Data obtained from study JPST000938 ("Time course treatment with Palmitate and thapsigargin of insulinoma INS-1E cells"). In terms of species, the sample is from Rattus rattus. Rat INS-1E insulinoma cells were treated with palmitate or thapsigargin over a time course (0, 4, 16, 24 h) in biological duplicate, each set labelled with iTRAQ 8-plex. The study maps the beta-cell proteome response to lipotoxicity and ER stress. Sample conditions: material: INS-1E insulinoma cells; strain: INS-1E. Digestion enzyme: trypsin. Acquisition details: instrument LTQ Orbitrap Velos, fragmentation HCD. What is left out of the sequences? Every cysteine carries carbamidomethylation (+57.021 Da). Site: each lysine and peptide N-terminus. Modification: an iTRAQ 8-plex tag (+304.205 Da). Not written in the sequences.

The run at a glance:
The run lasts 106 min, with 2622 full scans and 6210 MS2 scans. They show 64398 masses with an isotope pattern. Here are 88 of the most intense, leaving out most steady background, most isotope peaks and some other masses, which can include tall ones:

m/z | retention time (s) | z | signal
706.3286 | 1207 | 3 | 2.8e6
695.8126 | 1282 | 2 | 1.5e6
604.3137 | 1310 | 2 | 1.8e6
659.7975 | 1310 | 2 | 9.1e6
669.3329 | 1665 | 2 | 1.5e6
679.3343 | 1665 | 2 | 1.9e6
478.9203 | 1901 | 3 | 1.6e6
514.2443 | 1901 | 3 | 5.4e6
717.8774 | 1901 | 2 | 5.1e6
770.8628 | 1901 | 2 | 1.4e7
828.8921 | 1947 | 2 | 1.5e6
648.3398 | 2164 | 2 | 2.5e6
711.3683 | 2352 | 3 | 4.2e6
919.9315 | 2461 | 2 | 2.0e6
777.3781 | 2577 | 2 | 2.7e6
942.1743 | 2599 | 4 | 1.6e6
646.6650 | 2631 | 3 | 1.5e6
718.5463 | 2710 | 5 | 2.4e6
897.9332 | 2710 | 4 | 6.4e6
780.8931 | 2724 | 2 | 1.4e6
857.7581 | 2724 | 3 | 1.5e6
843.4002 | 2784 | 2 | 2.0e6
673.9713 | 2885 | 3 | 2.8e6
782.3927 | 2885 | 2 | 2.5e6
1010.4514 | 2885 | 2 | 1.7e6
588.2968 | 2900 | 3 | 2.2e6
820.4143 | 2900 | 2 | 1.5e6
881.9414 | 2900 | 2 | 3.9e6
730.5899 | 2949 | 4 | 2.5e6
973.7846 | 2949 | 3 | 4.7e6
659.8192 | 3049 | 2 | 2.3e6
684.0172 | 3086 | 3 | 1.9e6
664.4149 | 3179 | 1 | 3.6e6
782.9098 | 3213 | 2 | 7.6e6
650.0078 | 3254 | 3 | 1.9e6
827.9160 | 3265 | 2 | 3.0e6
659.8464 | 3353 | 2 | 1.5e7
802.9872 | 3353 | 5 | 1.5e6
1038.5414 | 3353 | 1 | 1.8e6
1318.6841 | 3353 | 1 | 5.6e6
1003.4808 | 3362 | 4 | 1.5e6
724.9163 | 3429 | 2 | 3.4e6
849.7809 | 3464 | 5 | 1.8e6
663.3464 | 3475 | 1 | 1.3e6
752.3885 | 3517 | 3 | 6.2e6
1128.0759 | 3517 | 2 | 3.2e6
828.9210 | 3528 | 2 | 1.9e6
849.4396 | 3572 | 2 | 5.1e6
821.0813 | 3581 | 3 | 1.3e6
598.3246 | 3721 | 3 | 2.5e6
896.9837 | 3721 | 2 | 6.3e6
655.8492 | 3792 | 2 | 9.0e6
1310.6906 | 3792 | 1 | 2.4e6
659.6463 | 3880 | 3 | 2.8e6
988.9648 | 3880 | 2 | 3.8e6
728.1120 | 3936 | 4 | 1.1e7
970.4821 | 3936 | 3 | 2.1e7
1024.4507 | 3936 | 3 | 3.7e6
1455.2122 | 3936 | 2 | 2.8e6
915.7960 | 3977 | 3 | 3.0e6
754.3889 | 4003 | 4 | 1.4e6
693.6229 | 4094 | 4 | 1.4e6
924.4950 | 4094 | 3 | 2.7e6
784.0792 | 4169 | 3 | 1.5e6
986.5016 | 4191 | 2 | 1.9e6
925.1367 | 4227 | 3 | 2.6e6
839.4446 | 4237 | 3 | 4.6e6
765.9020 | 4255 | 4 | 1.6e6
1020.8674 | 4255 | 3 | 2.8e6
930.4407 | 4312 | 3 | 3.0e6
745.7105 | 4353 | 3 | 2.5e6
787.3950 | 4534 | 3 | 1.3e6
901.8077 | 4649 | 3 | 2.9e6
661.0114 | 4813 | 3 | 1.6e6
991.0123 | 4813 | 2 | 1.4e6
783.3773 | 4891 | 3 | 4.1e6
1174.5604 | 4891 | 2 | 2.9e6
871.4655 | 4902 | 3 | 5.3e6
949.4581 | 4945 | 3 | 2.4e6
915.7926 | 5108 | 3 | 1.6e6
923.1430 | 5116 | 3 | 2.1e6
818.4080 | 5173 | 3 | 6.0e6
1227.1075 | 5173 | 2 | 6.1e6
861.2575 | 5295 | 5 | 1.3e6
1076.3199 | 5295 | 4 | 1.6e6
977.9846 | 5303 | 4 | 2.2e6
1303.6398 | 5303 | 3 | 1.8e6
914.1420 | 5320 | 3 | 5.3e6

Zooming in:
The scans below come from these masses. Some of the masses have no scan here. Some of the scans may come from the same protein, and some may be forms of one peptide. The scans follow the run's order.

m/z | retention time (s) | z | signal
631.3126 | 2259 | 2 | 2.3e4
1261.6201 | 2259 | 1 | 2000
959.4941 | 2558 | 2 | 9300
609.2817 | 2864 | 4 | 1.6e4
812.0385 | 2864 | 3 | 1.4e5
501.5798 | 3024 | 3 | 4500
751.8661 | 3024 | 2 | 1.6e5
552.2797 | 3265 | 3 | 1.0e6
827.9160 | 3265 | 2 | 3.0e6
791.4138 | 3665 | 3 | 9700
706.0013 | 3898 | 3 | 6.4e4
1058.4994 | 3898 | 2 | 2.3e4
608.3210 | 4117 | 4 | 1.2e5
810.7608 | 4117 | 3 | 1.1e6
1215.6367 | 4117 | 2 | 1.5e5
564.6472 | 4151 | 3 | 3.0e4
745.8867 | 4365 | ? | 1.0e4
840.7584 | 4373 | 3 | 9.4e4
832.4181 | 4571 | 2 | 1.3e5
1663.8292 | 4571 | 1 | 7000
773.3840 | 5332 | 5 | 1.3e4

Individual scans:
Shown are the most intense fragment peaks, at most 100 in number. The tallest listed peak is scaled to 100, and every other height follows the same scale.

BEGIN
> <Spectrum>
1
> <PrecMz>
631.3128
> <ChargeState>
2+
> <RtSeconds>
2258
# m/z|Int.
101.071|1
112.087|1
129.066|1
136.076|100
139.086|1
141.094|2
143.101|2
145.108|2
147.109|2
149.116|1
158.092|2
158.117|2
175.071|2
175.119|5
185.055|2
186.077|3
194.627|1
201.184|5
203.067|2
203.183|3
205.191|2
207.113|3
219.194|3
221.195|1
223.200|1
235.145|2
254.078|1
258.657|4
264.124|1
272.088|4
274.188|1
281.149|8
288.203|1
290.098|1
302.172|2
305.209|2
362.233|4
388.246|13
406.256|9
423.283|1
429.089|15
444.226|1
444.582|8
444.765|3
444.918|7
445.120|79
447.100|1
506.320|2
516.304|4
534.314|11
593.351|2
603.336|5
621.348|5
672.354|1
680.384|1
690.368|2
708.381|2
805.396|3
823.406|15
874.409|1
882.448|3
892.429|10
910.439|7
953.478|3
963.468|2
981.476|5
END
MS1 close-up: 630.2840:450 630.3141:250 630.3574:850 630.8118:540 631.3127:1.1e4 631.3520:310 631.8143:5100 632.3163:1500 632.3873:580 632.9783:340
Proposed sequence: TQSSDSAYV
ID confidence: 99%
Source protein: Gap junction delta-2 protein (Gjd2, O70610, Rattus norvegicus)
Marked peaks: 101.07 immonium Q, 136.08 immonium Y, 175.07 int. SS, 185.06 int. SD-18, 203.07 int. SD, 272.09 int. SSD-18, 281.15 y2, 290.10 int. SSD, 305.21 intact tag, 406.26 b1, 506.32 a2, 516.30 b2-18, 534.31 b2, 593.35 a3, 603.34 b3-18, 621.35 b3, 680.38 a4, 690.37 b4-18, 708.38 b4, 805.40 b5-18, 823.41 b5, 882.45 a6, 892.43 b6-18, 910.44 b6, 953.48 a7, 963.47 b7-18, 981.48 b7

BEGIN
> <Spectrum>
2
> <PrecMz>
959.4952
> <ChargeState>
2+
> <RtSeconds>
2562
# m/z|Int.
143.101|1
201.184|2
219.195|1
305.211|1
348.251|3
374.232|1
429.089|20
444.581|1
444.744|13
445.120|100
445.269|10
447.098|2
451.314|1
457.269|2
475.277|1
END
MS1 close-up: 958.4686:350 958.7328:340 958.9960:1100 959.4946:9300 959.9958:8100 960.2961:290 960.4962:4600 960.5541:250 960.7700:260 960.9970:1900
Proposed sequence: no confident match

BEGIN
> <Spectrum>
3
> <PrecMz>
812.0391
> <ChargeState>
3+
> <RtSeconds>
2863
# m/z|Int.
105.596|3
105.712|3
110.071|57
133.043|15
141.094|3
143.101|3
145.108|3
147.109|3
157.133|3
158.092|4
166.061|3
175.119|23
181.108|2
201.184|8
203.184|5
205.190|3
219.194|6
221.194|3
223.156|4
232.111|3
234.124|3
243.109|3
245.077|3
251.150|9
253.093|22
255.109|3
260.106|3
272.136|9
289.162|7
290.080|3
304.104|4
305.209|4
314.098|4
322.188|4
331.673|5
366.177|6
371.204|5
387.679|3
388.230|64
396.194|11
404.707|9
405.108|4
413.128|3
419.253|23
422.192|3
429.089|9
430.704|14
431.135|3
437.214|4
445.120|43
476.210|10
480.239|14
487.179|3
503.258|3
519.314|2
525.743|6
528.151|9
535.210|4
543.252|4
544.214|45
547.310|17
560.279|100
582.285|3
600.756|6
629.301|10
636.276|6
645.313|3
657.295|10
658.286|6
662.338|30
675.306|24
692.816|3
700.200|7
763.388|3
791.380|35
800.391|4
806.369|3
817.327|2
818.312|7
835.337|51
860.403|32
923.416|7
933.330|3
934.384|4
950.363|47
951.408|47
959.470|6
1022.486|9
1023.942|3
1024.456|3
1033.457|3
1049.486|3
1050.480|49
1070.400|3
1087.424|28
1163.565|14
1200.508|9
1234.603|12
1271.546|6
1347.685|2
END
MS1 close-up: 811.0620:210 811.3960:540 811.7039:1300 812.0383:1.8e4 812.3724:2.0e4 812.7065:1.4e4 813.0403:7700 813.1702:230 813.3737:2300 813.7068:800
Proposed sequence: NQDECVIALHDCN(deam)GDVNR
ID confidence: 99%
Source protein: Ubiquitin associated protein 2-like (Ubap2l, A0A8I5ZUK2, Rattus norvegicus)
Marked peaks: 110.07 immonium H, 133.04 immonium C(cam), 158.09 y1-17, 175.12 y1, 223.16 int. LH-28, 232.11 int. CV-28, 245.08 int. DE, 251.15 int. LH, 253.09 int. HD, 260.11 int. CV, 272.14 y2-17, 289.16 y2, 290.08 int. EC, 305.21 intact tag, 322.19 int. ALH, 366.18 int. LHD, 371.20 y3-17, 388.23 y3, 405.11 int. DEC, 413.13 int. HDC, 419.25 b1, 437.21 int. ALHD, 503.26 y4, 519.31 a2, 528.15 int. HDCN(deam), 535.21 y9-18^2, 543.25 y5-17, 544.21 y9^2, 547.31 b2, 560.28 y5, 600.76 y10^2, 636.28 y11^2, 645.31 b3-17, 657.30 y6-18, 662.34 b3, 675.31 y6, 692.82 y12^2, 763.39 a4, 791.38 b4, 800.39 b11^2, 806.37 prec-17^3, 817.33 y7-18, 818.31 y7-17, 835.34 y7, 923.42 a5, 933.33 y8-17, 934.38 b5-17, 950.36 y8, 951.41 b5, 1022.49 a6, 1023.94 b15^2, 1024.46 b15^2 isotope, 1033.46 b6-17, 1050.48 b6, 1070.40 y9-17, 1087.42 y9, 1163.57 b7, 1200.51 y10, 1234.60 b8, 1271.55 y11, 1347.69 b9

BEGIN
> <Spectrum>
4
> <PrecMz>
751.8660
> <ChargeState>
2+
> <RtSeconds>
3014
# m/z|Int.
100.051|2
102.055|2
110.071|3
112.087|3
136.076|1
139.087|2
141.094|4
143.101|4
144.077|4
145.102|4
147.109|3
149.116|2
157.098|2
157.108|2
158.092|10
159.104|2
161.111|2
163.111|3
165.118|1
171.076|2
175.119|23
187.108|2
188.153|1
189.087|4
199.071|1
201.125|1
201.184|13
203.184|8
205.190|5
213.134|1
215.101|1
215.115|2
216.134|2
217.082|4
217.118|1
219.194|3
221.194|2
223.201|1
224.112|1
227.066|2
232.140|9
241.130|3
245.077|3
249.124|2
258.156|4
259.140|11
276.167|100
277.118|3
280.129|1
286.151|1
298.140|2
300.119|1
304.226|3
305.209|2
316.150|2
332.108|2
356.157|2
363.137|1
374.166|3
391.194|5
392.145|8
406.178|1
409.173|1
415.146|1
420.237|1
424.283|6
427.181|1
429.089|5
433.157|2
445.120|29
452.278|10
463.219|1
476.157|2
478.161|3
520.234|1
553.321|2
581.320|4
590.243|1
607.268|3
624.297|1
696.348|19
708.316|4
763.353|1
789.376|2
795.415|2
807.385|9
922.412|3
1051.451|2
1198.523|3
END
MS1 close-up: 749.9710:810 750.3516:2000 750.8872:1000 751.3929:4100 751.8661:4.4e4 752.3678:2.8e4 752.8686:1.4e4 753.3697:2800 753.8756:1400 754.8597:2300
Proposed sequence: FEDVTSEDTR
ID confidence: 99%
Source protein: ATP-dependent RNA helicase DHX33 (Dhx33, A6HGB4, Rattus norvegicus)
Marked peaks: 102.06 immonium E, 112.09 immonium R-17, 157.11 y1-18, 158.09 y1-17, 171.08 int. TS-18, 175.12 y1, 187.11 int. DV-28, 189.09 int. TS, 199.07 int. SE-18, 201.13 int. VT, 215.10 int. DV, 217.08 int. SE, 227.07 int. ED-18, 245.08 int. ED, 258.16 y2-18, 259.14 y2-17, 276.17 y2, 298.14 int. DVT-18, 305.21 intact tag, 316.15 int. DVT, 332.11 int. SED, 374.17 y3-17, 391.19 y3, 424.28 a1, 433.16 int. TSED, 452.28 b1, 520.23 y4, 581.32 b2, 590.24 y5-17, 607.27 y5, 696.35 b3, 708.32 y6, 789.38 y7-18, 795.42 b4, 807.39 y7, 922.41 y8, 1051.45 y9

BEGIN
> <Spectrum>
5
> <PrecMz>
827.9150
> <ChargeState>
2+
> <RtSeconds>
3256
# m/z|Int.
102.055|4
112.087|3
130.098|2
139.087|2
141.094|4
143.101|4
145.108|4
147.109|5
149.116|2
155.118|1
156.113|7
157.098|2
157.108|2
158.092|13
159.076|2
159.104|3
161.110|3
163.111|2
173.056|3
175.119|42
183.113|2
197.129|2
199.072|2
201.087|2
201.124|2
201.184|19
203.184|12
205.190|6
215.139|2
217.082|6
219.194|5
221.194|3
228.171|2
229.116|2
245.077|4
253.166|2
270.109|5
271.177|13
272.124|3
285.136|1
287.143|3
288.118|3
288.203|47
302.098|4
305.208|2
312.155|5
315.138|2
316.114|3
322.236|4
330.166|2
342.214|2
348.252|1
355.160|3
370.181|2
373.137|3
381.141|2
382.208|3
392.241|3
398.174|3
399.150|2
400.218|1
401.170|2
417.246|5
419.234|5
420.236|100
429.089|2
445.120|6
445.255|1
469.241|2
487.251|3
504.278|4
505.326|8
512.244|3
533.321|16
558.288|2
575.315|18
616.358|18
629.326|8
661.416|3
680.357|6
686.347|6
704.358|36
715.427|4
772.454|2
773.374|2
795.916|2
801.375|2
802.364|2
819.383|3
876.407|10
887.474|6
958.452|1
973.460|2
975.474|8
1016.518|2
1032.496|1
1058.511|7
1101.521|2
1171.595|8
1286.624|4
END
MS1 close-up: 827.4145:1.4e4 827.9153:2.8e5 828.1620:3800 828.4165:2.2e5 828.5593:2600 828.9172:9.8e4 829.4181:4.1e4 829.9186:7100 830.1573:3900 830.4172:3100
Proposed sequence: DLM(ox)VGDEASELR
ID confidence: 99%
Source protein: Actin-related protein 2 (Actr2, Q5M7U6, Rattus norvegicus)
Marked peaks: 102.06 immonium E, 112.09 immonium R-17, 157.10 int. VG, 157.11 y1-18, 158.09 y1-17, 159.08 int. AS, 173.06 int. GD, 175.12 y1, 199.07 int. SE-18, 201.09 int. EA, 217.08 int. SE, 245.08 int. DE, 270.11 int. EAS-18, 271.18 y2-17, 272.12 int. VGD, 288.12 int. EAS, 288.20 y2, 302.10 int. GDE, 305.21 intact tag, 312.16 int. SEL-18, 316.11 int. DEA, 330.17 int. SEL, 373.14 int. GDEA, 392.24 a1, 400.22 y3-17, 401.17 int. VGDE, 417.25 y3, 420.24 b1, 487.25 y4-17, 504.28 y4, 505.33 a2, 533.32 b2, 558.29 y5-17, 575.32 y5, 616.36 b3-64, 680.36 b3, 686.35 y6-18, 704.36 y6, 715.43 b4-64, 772.45 b5-64, 795.92 prec-64^2, 801.38 y7-18, 802.36 y7-17, 819.38 y7, 876.41 y8, 887.47 b6-64, 958.45 y9-17, 975.47 y9, 1016.52 b7-64, 1058.51 y10-64, 1171.60 y11-64

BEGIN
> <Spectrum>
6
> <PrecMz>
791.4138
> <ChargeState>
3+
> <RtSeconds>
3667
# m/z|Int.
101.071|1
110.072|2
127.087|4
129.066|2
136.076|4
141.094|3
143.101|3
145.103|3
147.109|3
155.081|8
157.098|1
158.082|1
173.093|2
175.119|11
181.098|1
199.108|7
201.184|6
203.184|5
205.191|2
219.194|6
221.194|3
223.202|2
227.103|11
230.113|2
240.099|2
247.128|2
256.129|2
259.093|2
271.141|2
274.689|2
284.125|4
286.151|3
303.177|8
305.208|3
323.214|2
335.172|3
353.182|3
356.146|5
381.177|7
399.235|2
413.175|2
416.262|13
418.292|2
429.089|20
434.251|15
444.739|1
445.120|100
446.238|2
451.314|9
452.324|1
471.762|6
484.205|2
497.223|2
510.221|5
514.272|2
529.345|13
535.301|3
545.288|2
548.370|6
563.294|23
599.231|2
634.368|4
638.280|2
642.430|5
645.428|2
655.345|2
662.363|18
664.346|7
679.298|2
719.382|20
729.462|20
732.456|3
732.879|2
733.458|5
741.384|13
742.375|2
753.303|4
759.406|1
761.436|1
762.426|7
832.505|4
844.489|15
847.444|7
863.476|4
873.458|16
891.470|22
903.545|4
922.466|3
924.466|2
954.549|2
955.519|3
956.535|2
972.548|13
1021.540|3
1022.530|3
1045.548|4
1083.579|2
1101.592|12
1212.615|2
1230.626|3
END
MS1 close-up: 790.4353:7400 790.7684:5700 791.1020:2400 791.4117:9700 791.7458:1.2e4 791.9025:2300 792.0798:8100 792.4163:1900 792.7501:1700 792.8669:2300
Proposed sequence: EEVGATPGPEEQDSLLLQR
ID confidence: 99%
Source protein: Histone-lysine N-methyltransferase 2B (Kmt2b, A0A0G2K1E3, Rattus norvegicus)
Marked peaks: 101.07 immonium Q, 127.09 int. PG-28, 129.07 int. GA, 155.08 int. PG, 157.10 int. VG, 173.09 int. AT, 175.12 y1, 181.10 int. TP-18, 199.11 int. TP, 227.10 int. PE, 230.11 int. GAT, 256.13 int. TPG, 259.09 int. EE, 284.13 int. GPE, 286.15 y2-17, 303.18 y2, 305.21 intact tag, 353.18 int. TPGP, 356.15 int. PEE, 381.18 int. PGPE, 399.24 y3-17, 416.26 y3, 434.25 b1, 484.21 int. PEEQ, 510.22 int. PGPEE, 529.35 y4, 535.30 a2, 545.29 b2-18, 563.29 b2, 599.23 int. PEEQD, 634.37 a3, 638.28 int. PGPEEQ, 642.43 y5, 655.35 y11-18^2, 662.36 b3, 664.35 y11^2, 719.38 b4, 729.46 y6, 741.38 y13^2, 844.49 y7, 863.48 a6, 873.46 b6-18, 891.47 b6, 955.52 y8-17, 956.54 y8-17 isotope, 972.55 y8, 1045.55 b8, 1083.58 y9-18, 1101.59 y9, 1212.62 y10-18, 1230.63 y10

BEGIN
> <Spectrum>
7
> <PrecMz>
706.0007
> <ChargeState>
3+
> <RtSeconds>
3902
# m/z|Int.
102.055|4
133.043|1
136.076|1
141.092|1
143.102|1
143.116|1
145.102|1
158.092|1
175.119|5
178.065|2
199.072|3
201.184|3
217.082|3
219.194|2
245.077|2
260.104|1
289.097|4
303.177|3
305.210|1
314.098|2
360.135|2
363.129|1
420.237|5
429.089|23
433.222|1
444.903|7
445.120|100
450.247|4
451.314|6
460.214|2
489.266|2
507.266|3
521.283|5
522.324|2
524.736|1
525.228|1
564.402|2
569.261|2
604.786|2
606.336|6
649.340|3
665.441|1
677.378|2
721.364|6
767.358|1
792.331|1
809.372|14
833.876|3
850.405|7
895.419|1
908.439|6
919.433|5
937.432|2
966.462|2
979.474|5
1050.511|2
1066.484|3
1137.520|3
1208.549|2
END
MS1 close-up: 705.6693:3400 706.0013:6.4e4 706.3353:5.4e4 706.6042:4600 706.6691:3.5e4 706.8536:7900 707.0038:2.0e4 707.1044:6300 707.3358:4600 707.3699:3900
Proposed sequence: DSVDESEAAVCQAFGAR
ID confidence: 99%
Source protein: Leucine zipper putative tumor suppressor 2 (Lzts2, Q3LUD4, Rattus norvegicus)
Marked peaks: 102.06 immonium E, 133.04 immonium C(cam), 158.09 y1-17, 175.12 y1, 303.18 y3, 305.21 intact tag, 360.14 int. CQA, 420.24 b1, 433.22 y4-17, 450.25 y4, 489.27 b2-18, 507.27 b2, 521.28 y5, 606.34 b3, 649.34 y6, 721.36 b4, 792.33 y7-17, 809.37 y7, 850.41 b5, 908.44 y8, 919.43 b6-18, 937.43 b6, 979.47 y9, 1050.51 y10, 1066.48 b7, 1137.52 b8, 1208.55 b9

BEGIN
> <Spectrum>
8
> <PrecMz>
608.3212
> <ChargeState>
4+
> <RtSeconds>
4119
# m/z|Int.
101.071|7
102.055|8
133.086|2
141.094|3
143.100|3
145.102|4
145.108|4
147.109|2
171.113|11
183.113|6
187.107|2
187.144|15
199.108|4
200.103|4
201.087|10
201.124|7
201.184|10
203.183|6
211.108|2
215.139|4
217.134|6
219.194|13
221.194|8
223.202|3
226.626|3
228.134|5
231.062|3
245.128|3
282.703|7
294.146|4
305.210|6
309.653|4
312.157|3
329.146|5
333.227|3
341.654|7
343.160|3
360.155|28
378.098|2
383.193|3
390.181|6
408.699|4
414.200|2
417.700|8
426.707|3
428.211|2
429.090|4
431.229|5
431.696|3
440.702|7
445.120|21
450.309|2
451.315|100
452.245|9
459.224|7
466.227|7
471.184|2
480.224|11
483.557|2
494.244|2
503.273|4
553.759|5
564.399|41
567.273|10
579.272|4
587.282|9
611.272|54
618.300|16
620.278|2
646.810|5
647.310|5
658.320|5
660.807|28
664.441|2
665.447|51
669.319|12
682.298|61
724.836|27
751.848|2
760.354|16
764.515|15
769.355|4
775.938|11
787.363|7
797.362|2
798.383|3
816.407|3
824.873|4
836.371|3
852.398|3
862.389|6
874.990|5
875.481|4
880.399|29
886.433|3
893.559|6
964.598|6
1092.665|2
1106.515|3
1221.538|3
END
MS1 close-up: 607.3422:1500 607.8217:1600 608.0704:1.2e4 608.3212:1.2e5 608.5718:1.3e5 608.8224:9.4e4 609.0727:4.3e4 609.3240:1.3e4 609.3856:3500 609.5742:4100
Proposed sequence: M(ox)DDPTPFDVQAEVTLK
ID confidence: 99%
Source protein: Carbonyl reductase [NADPH] 3 (Cbr3, B2GV72, Rattus norvegicus)
Marked peaks: 101.07 immonium Q, 102.06 immonium E, 171.11 int. PT-28, 183.11 int. VT-18, 187.14 int. TL-28, 199.11 int. PT, 200.10 int. QA, 201.09 int. AE, 201.12 int. VT, 215.14 int. TL, 217.13 int. PF-28, 228.13 int. VQ, 231.06 int. DD, 245.13 int. PF, 282.70 y2^2, 305.21 intact tag, 329.15 int. QAE, 333.23 y3^2, 343.16 int. DVQ, 360.16 int. PFD, 414.20 int. DVQA, 428.21 int. VQAE, 451.32 y1, 452.25 b1, 459.22 int. PFDV, 503.27 b2-64, 564.40 y2, 567.27 b2, 587.28 int. PFDVQ, 618.30 b3-64, 658.32 int. PFDVQA, 665.45 y3, 682.30 b3, 764.52 y4, 775.94 y11^2, 816.41 b5-64, 852.40 a5, 862.39 b5-18, 874.99 y13^2, 875.48 y13^2 isotope, 880.40 b5, 893.56 y5, 964.60 y6, 1106.52 b7-18, 1221.54 b8-18

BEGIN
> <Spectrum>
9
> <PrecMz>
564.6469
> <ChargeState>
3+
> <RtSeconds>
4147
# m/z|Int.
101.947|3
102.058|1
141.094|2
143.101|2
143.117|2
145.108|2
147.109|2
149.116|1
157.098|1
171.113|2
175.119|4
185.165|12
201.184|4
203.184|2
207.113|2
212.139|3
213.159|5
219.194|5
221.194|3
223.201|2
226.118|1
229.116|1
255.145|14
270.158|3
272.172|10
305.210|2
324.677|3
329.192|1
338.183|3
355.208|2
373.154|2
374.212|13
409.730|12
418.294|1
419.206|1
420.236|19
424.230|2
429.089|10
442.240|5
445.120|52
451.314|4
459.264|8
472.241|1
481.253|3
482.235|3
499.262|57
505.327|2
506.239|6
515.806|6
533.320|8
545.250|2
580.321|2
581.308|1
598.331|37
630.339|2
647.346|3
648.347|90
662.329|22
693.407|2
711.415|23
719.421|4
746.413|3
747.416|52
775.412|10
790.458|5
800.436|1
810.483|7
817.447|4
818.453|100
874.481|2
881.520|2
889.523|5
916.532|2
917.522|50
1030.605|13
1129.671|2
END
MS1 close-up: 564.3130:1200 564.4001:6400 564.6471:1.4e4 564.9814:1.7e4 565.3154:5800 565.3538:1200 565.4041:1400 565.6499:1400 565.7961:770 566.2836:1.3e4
Proposed sequence: DLDVAVLVGSM(ox)PR
ID confidence: 99%
Source protein: Malate dehydrogenase, cytoplasmic (Mdh1, O88989, Rattus norvegicus)
Marked peaks: 143.12 int. VA-28, 157.10 int. VG, 171.11 int. VA, 175.12 y1, 185.17 int. VL-28, 213.16 int. VL, 229.12 int. LD, 255.15 y2-17, 272.17 y2, 305.21 intact tag, 355.21 y3-64, 419.21 y3, 420.24 b1, 442.24 y4-64, 499.26 y5-64, 505.33 a2, 506.24 y4, 533.32 b2, 545.25 y5-18, 598.33 y6-64, 630.34 b3-18, 648.35 b3, 662.33 y6, 711.42 y7-64, 719.42 a4, 747.42 b4, 775.41 y7, 790.46 a5, 800.44 b5-18, 810.48 y8-64, 818.45 b5, 874.48 y8, 881.52 y9-64, 889.52 a6, 917.52 b6, 1030.61 b7, 1129.67 b8

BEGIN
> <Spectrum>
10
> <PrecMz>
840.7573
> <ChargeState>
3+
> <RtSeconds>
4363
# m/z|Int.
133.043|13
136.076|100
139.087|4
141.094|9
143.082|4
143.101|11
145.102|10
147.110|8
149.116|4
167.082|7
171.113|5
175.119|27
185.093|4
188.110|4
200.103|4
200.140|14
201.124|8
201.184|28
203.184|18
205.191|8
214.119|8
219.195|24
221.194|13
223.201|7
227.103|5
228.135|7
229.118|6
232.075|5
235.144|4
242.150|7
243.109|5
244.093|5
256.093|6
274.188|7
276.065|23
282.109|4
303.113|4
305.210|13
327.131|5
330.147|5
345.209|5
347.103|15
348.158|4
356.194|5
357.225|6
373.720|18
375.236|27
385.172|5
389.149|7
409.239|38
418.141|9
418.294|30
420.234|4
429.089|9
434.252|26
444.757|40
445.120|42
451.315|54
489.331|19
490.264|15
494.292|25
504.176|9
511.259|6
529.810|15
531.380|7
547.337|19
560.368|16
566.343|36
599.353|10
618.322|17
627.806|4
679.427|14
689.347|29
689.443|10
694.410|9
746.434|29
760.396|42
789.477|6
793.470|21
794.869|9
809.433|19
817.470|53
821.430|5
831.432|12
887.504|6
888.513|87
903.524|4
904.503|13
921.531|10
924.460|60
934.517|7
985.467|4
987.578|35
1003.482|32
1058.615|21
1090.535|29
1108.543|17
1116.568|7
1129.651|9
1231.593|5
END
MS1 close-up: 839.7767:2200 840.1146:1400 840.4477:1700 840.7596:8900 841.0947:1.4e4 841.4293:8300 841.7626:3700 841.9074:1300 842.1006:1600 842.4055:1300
Proposed sequence: LAAEGAAVAACDLDGAAAQDTVR
ID confidence: 99%
Source protein: (3R)-3-hydroxyacyl-CoA dehydrogenase (Hsd17b8, Q6MGB5, Rattus norvegicus)
Marked peaks: 133.04 immonium C(cam), 175.12 y1, 200.10 int. GAA, 214.12 int. AAA, 242.15 int. AAV, 244.09 int. DGA, 274.19 y2, 303.11 int. AAC, 305.21 intact tag, 347.10 int. ACD, 357.23 y3-18, 375.24 y3, 389.15 int. CDL, 418.14 int. AACD, 418.29 b1, 489.33 b2, 490.26 y4, 504.18 int. CDLD, 560.37 b3, 618.32 y5, 746.43 b5, 760.40 y7, 789.48 a6, 817.47 b6, 831.43 y8, 888.51 b7, 985.47 y10-18, 987.58 b8, 1003.48 y10, 1058.62 b9, 1116.57 y11, 1129.65 b10, 1231.59 y12

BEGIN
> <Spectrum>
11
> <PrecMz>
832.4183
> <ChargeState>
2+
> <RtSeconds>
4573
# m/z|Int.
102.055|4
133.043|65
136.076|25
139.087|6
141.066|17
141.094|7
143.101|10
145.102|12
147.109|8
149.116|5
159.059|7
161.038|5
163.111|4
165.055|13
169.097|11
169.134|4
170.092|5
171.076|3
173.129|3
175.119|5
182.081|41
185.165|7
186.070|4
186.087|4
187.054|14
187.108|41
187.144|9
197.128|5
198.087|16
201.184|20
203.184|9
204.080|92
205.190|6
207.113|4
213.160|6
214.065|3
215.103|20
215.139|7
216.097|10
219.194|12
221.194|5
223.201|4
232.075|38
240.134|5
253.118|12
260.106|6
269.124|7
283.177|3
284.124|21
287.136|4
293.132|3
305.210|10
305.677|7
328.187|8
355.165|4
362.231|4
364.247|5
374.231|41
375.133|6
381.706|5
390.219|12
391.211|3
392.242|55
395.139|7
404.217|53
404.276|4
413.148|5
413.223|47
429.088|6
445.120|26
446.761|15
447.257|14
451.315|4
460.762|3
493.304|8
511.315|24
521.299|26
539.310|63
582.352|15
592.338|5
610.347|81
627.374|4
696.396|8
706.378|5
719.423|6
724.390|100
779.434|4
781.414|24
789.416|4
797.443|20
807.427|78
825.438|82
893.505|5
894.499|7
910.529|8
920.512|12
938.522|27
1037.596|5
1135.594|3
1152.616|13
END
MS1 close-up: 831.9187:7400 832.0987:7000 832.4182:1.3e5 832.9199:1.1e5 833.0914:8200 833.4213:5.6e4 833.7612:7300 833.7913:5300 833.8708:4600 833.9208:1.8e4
Proposed sequence: SFANTLVDVCAY
ID confidence: 99%
Source protein: 26S proteasome non-ATPase regulatory subunit 2 (Psmd2, Q4FZT9, Rattus norvegicus)
Marked peaks: 133.04 immonium C(cam), 136.08 immonium Y, 182.08 y1, 185.17 int. LV-28, 186.09 int. AN, 187.11 int. VD-28, 187.14 int. TL-28, 197.13 int. TL-18, 198.09 int. NT-18, 204.08 int. CA-28, 213.16 int. LV, 215.10 int. VD, 215.14 int. TL, 216.10 int. NT, 232.08 int. CA, 253.12 y2, 260.11 int. VC, 269.12 int. ANT-18, 287.14 int. ANT, 305.21 intact tag, 328.19 int. LVD, 364.25 a1, 375.13 int. DVC, 392.24 b1, 395.14 y3-18, 413.15 y3, 511.32 a2, 521.30 b2-18, 539.31 b2, 582.35 a3, 592.34 b3-18, 610.35 b3, 696.40 a4, 706.38 b4-18, 724.39 b4, 797.44 a5, 807.43 b5-18, 825.44 b5, 910.53 a6, 920.51 b6-18, 938.52 b6, 1037.60 b7, 1135.59 b8-17, 1152.62 b8

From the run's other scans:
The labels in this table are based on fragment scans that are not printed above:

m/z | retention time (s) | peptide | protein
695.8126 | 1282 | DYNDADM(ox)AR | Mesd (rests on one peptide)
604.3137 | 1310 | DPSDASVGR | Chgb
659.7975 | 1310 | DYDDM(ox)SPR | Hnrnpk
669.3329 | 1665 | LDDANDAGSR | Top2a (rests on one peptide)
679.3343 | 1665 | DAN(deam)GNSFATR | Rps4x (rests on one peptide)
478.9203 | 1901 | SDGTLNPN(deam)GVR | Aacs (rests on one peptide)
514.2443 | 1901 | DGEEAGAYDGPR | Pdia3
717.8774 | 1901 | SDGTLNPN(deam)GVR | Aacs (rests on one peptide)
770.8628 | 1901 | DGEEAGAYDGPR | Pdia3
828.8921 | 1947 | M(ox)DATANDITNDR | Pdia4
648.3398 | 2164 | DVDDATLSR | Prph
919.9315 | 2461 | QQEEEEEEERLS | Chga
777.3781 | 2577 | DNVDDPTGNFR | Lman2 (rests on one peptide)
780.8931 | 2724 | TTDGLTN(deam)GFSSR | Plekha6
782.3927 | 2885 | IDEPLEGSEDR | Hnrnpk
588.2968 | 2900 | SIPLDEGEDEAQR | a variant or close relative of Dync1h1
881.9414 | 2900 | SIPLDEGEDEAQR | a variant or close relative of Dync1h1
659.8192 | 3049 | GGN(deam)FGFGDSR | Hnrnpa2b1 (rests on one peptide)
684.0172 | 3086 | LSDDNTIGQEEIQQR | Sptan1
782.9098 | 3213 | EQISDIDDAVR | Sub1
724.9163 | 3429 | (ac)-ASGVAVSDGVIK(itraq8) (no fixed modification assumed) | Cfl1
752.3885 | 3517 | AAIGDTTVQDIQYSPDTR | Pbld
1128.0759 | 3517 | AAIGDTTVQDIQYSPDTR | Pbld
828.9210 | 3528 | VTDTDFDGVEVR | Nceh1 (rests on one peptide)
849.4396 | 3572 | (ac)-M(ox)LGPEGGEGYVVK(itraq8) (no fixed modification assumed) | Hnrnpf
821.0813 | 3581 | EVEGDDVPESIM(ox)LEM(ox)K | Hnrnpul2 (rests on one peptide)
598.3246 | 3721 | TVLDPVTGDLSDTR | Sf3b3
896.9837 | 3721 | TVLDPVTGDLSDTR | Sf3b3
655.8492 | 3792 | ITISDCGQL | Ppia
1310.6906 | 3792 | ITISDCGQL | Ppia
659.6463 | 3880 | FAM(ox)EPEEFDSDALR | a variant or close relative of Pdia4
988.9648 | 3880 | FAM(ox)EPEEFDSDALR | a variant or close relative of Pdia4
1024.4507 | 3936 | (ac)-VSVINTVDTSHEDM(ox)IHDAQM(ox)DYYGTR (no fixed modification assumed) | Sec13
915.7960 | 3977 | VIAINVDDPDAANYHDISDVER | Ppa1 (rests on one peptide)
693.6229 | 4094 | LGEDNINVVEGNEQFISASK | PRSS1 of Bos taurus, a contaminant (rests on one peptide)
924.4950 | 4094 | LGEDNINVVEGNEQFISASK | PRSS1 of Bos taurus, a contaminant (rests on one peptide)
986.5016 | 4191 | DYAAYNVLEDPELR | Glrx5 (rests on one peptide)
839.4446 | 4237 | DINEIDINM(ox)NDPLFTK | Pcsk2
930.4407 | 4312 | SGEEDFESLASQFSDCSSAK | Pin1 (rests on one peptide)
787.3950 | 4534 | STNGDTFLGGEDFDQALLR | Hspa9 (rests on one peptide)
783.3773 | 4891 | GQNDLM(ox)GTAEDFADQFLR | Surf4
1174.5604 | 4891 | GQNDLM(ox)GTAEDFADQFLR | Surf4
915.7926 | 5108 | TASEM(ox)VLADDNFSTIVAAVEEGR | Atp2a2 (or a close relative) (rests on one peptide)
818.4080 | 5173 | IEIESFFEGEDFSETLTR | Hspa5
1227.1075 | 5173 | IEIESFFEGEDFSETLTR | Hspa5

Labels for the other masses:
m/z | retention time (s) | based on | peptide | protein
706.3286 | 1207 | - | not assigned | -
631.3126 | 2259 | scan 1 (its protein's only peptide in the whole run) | TQSSDSAYV | Gjd2 (rests on one peptide)
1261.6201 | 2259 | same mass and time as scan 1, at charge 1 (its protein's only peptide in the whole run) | TQSSDSAYV | Gjd2 (rests on one peptide)
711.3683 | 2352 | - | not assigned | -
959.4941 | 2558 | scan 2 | not assigned | -
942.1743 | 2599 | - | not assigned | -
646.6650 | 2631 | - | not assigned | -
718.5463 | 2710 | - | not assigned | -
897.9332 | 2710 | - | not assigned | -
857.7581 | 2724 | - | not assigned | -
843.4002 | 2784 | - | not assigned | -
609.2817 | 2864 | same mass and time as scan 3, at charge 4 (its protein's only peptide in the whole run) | NQDECVIALHDCN(deam)GDVNR | Ubap2l (rests on one peptide)
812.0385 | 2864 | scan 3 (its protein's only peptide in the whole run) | NQDECVIALHDCN(deam)GDVNR | Ubap2l (rests on one peptide)
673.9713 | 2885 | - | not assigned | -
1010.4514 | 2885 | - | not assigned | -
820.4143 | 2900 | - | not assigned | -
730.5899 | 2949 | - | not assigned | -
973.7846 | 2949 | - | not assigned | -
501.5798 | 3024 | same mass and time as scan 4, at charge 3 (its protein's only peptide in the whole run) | FEDVTSEDTR | Dhx33 (rests on one peptide)
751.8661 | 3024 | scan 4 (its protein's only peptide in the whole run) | FEDVTSEDTR | Dhx33 (rests on one peptide)
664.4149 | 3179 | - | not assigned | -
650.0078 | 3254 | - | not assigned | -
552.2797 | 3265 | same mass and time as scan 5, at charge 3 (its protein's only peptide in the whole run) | DLM(ox)VGDEASELR | Actr2 (rests on one peptide)
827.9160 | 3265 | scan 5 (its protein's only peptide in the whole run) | DLM(ox)VGDEASELR | Actr2 (rests on one peptide)
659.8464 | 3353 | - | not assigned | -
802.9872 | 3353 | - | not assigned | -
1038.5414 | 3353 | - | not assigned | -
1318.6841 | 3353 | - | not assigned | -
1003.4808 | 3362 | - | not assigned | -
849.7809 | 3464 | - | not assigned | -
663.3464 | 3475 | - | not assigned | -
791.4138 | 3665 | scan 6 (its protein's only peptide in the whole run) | EEVGATPGPEEQDSLLLQR | Kmt2b (rests on one peptide)
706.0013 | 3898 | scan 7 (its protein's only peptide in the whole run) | DSVDESEAAVCQAFGAR | Lzts2 (rests on one peptide)
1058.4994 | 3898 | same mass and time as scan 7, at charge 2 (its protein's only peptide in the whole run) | DSVDESEAAVCQAFGAR | Lzts2 (rests on one peptide)
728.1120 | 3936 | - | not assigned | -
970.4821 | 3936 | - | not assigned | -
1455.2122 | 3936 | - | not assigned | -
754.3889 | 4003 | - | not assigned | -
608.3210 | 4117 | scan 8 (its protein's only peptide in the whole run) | M(ox)DDPTPFDVQAEVTLK | Cbr3 (rests on one peptide)
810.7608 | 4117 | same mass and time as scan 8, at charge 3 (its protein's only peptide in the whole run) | M(ox)DDPTPFDVQAEVTLK | Cbr3 (rests on one peptide)
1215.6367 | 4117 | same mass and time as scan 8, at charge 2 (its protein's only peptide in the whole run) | M(ox)DDPTPFDVQAEVTLK | Cbr3 (rests on one peptide)
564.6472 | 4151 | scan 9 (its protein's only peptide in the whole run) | DLDVAVLVGSM(ox)PR | Mdh1 (rests on one peptide)
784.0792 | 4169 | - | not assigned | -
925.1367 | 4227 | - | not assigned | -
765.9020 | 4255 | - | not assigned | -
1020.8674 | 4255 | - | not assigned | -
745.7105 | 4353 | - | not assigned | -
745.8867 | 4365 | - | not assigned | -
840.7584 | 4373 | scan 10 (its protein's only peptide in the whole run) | LAAEGAAVAACDLDGAAAQDTVR | Hsd17b8 (rests on one peptide)
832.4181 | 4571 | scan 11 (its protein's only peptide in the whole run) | SFANTLVDVCAY | Psmd2 (rests on one peptide)
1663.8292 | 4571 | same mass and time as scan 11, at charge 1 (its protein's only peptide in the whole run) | SFANTLVDVCAY | Psmd2 (rests on one peptide)
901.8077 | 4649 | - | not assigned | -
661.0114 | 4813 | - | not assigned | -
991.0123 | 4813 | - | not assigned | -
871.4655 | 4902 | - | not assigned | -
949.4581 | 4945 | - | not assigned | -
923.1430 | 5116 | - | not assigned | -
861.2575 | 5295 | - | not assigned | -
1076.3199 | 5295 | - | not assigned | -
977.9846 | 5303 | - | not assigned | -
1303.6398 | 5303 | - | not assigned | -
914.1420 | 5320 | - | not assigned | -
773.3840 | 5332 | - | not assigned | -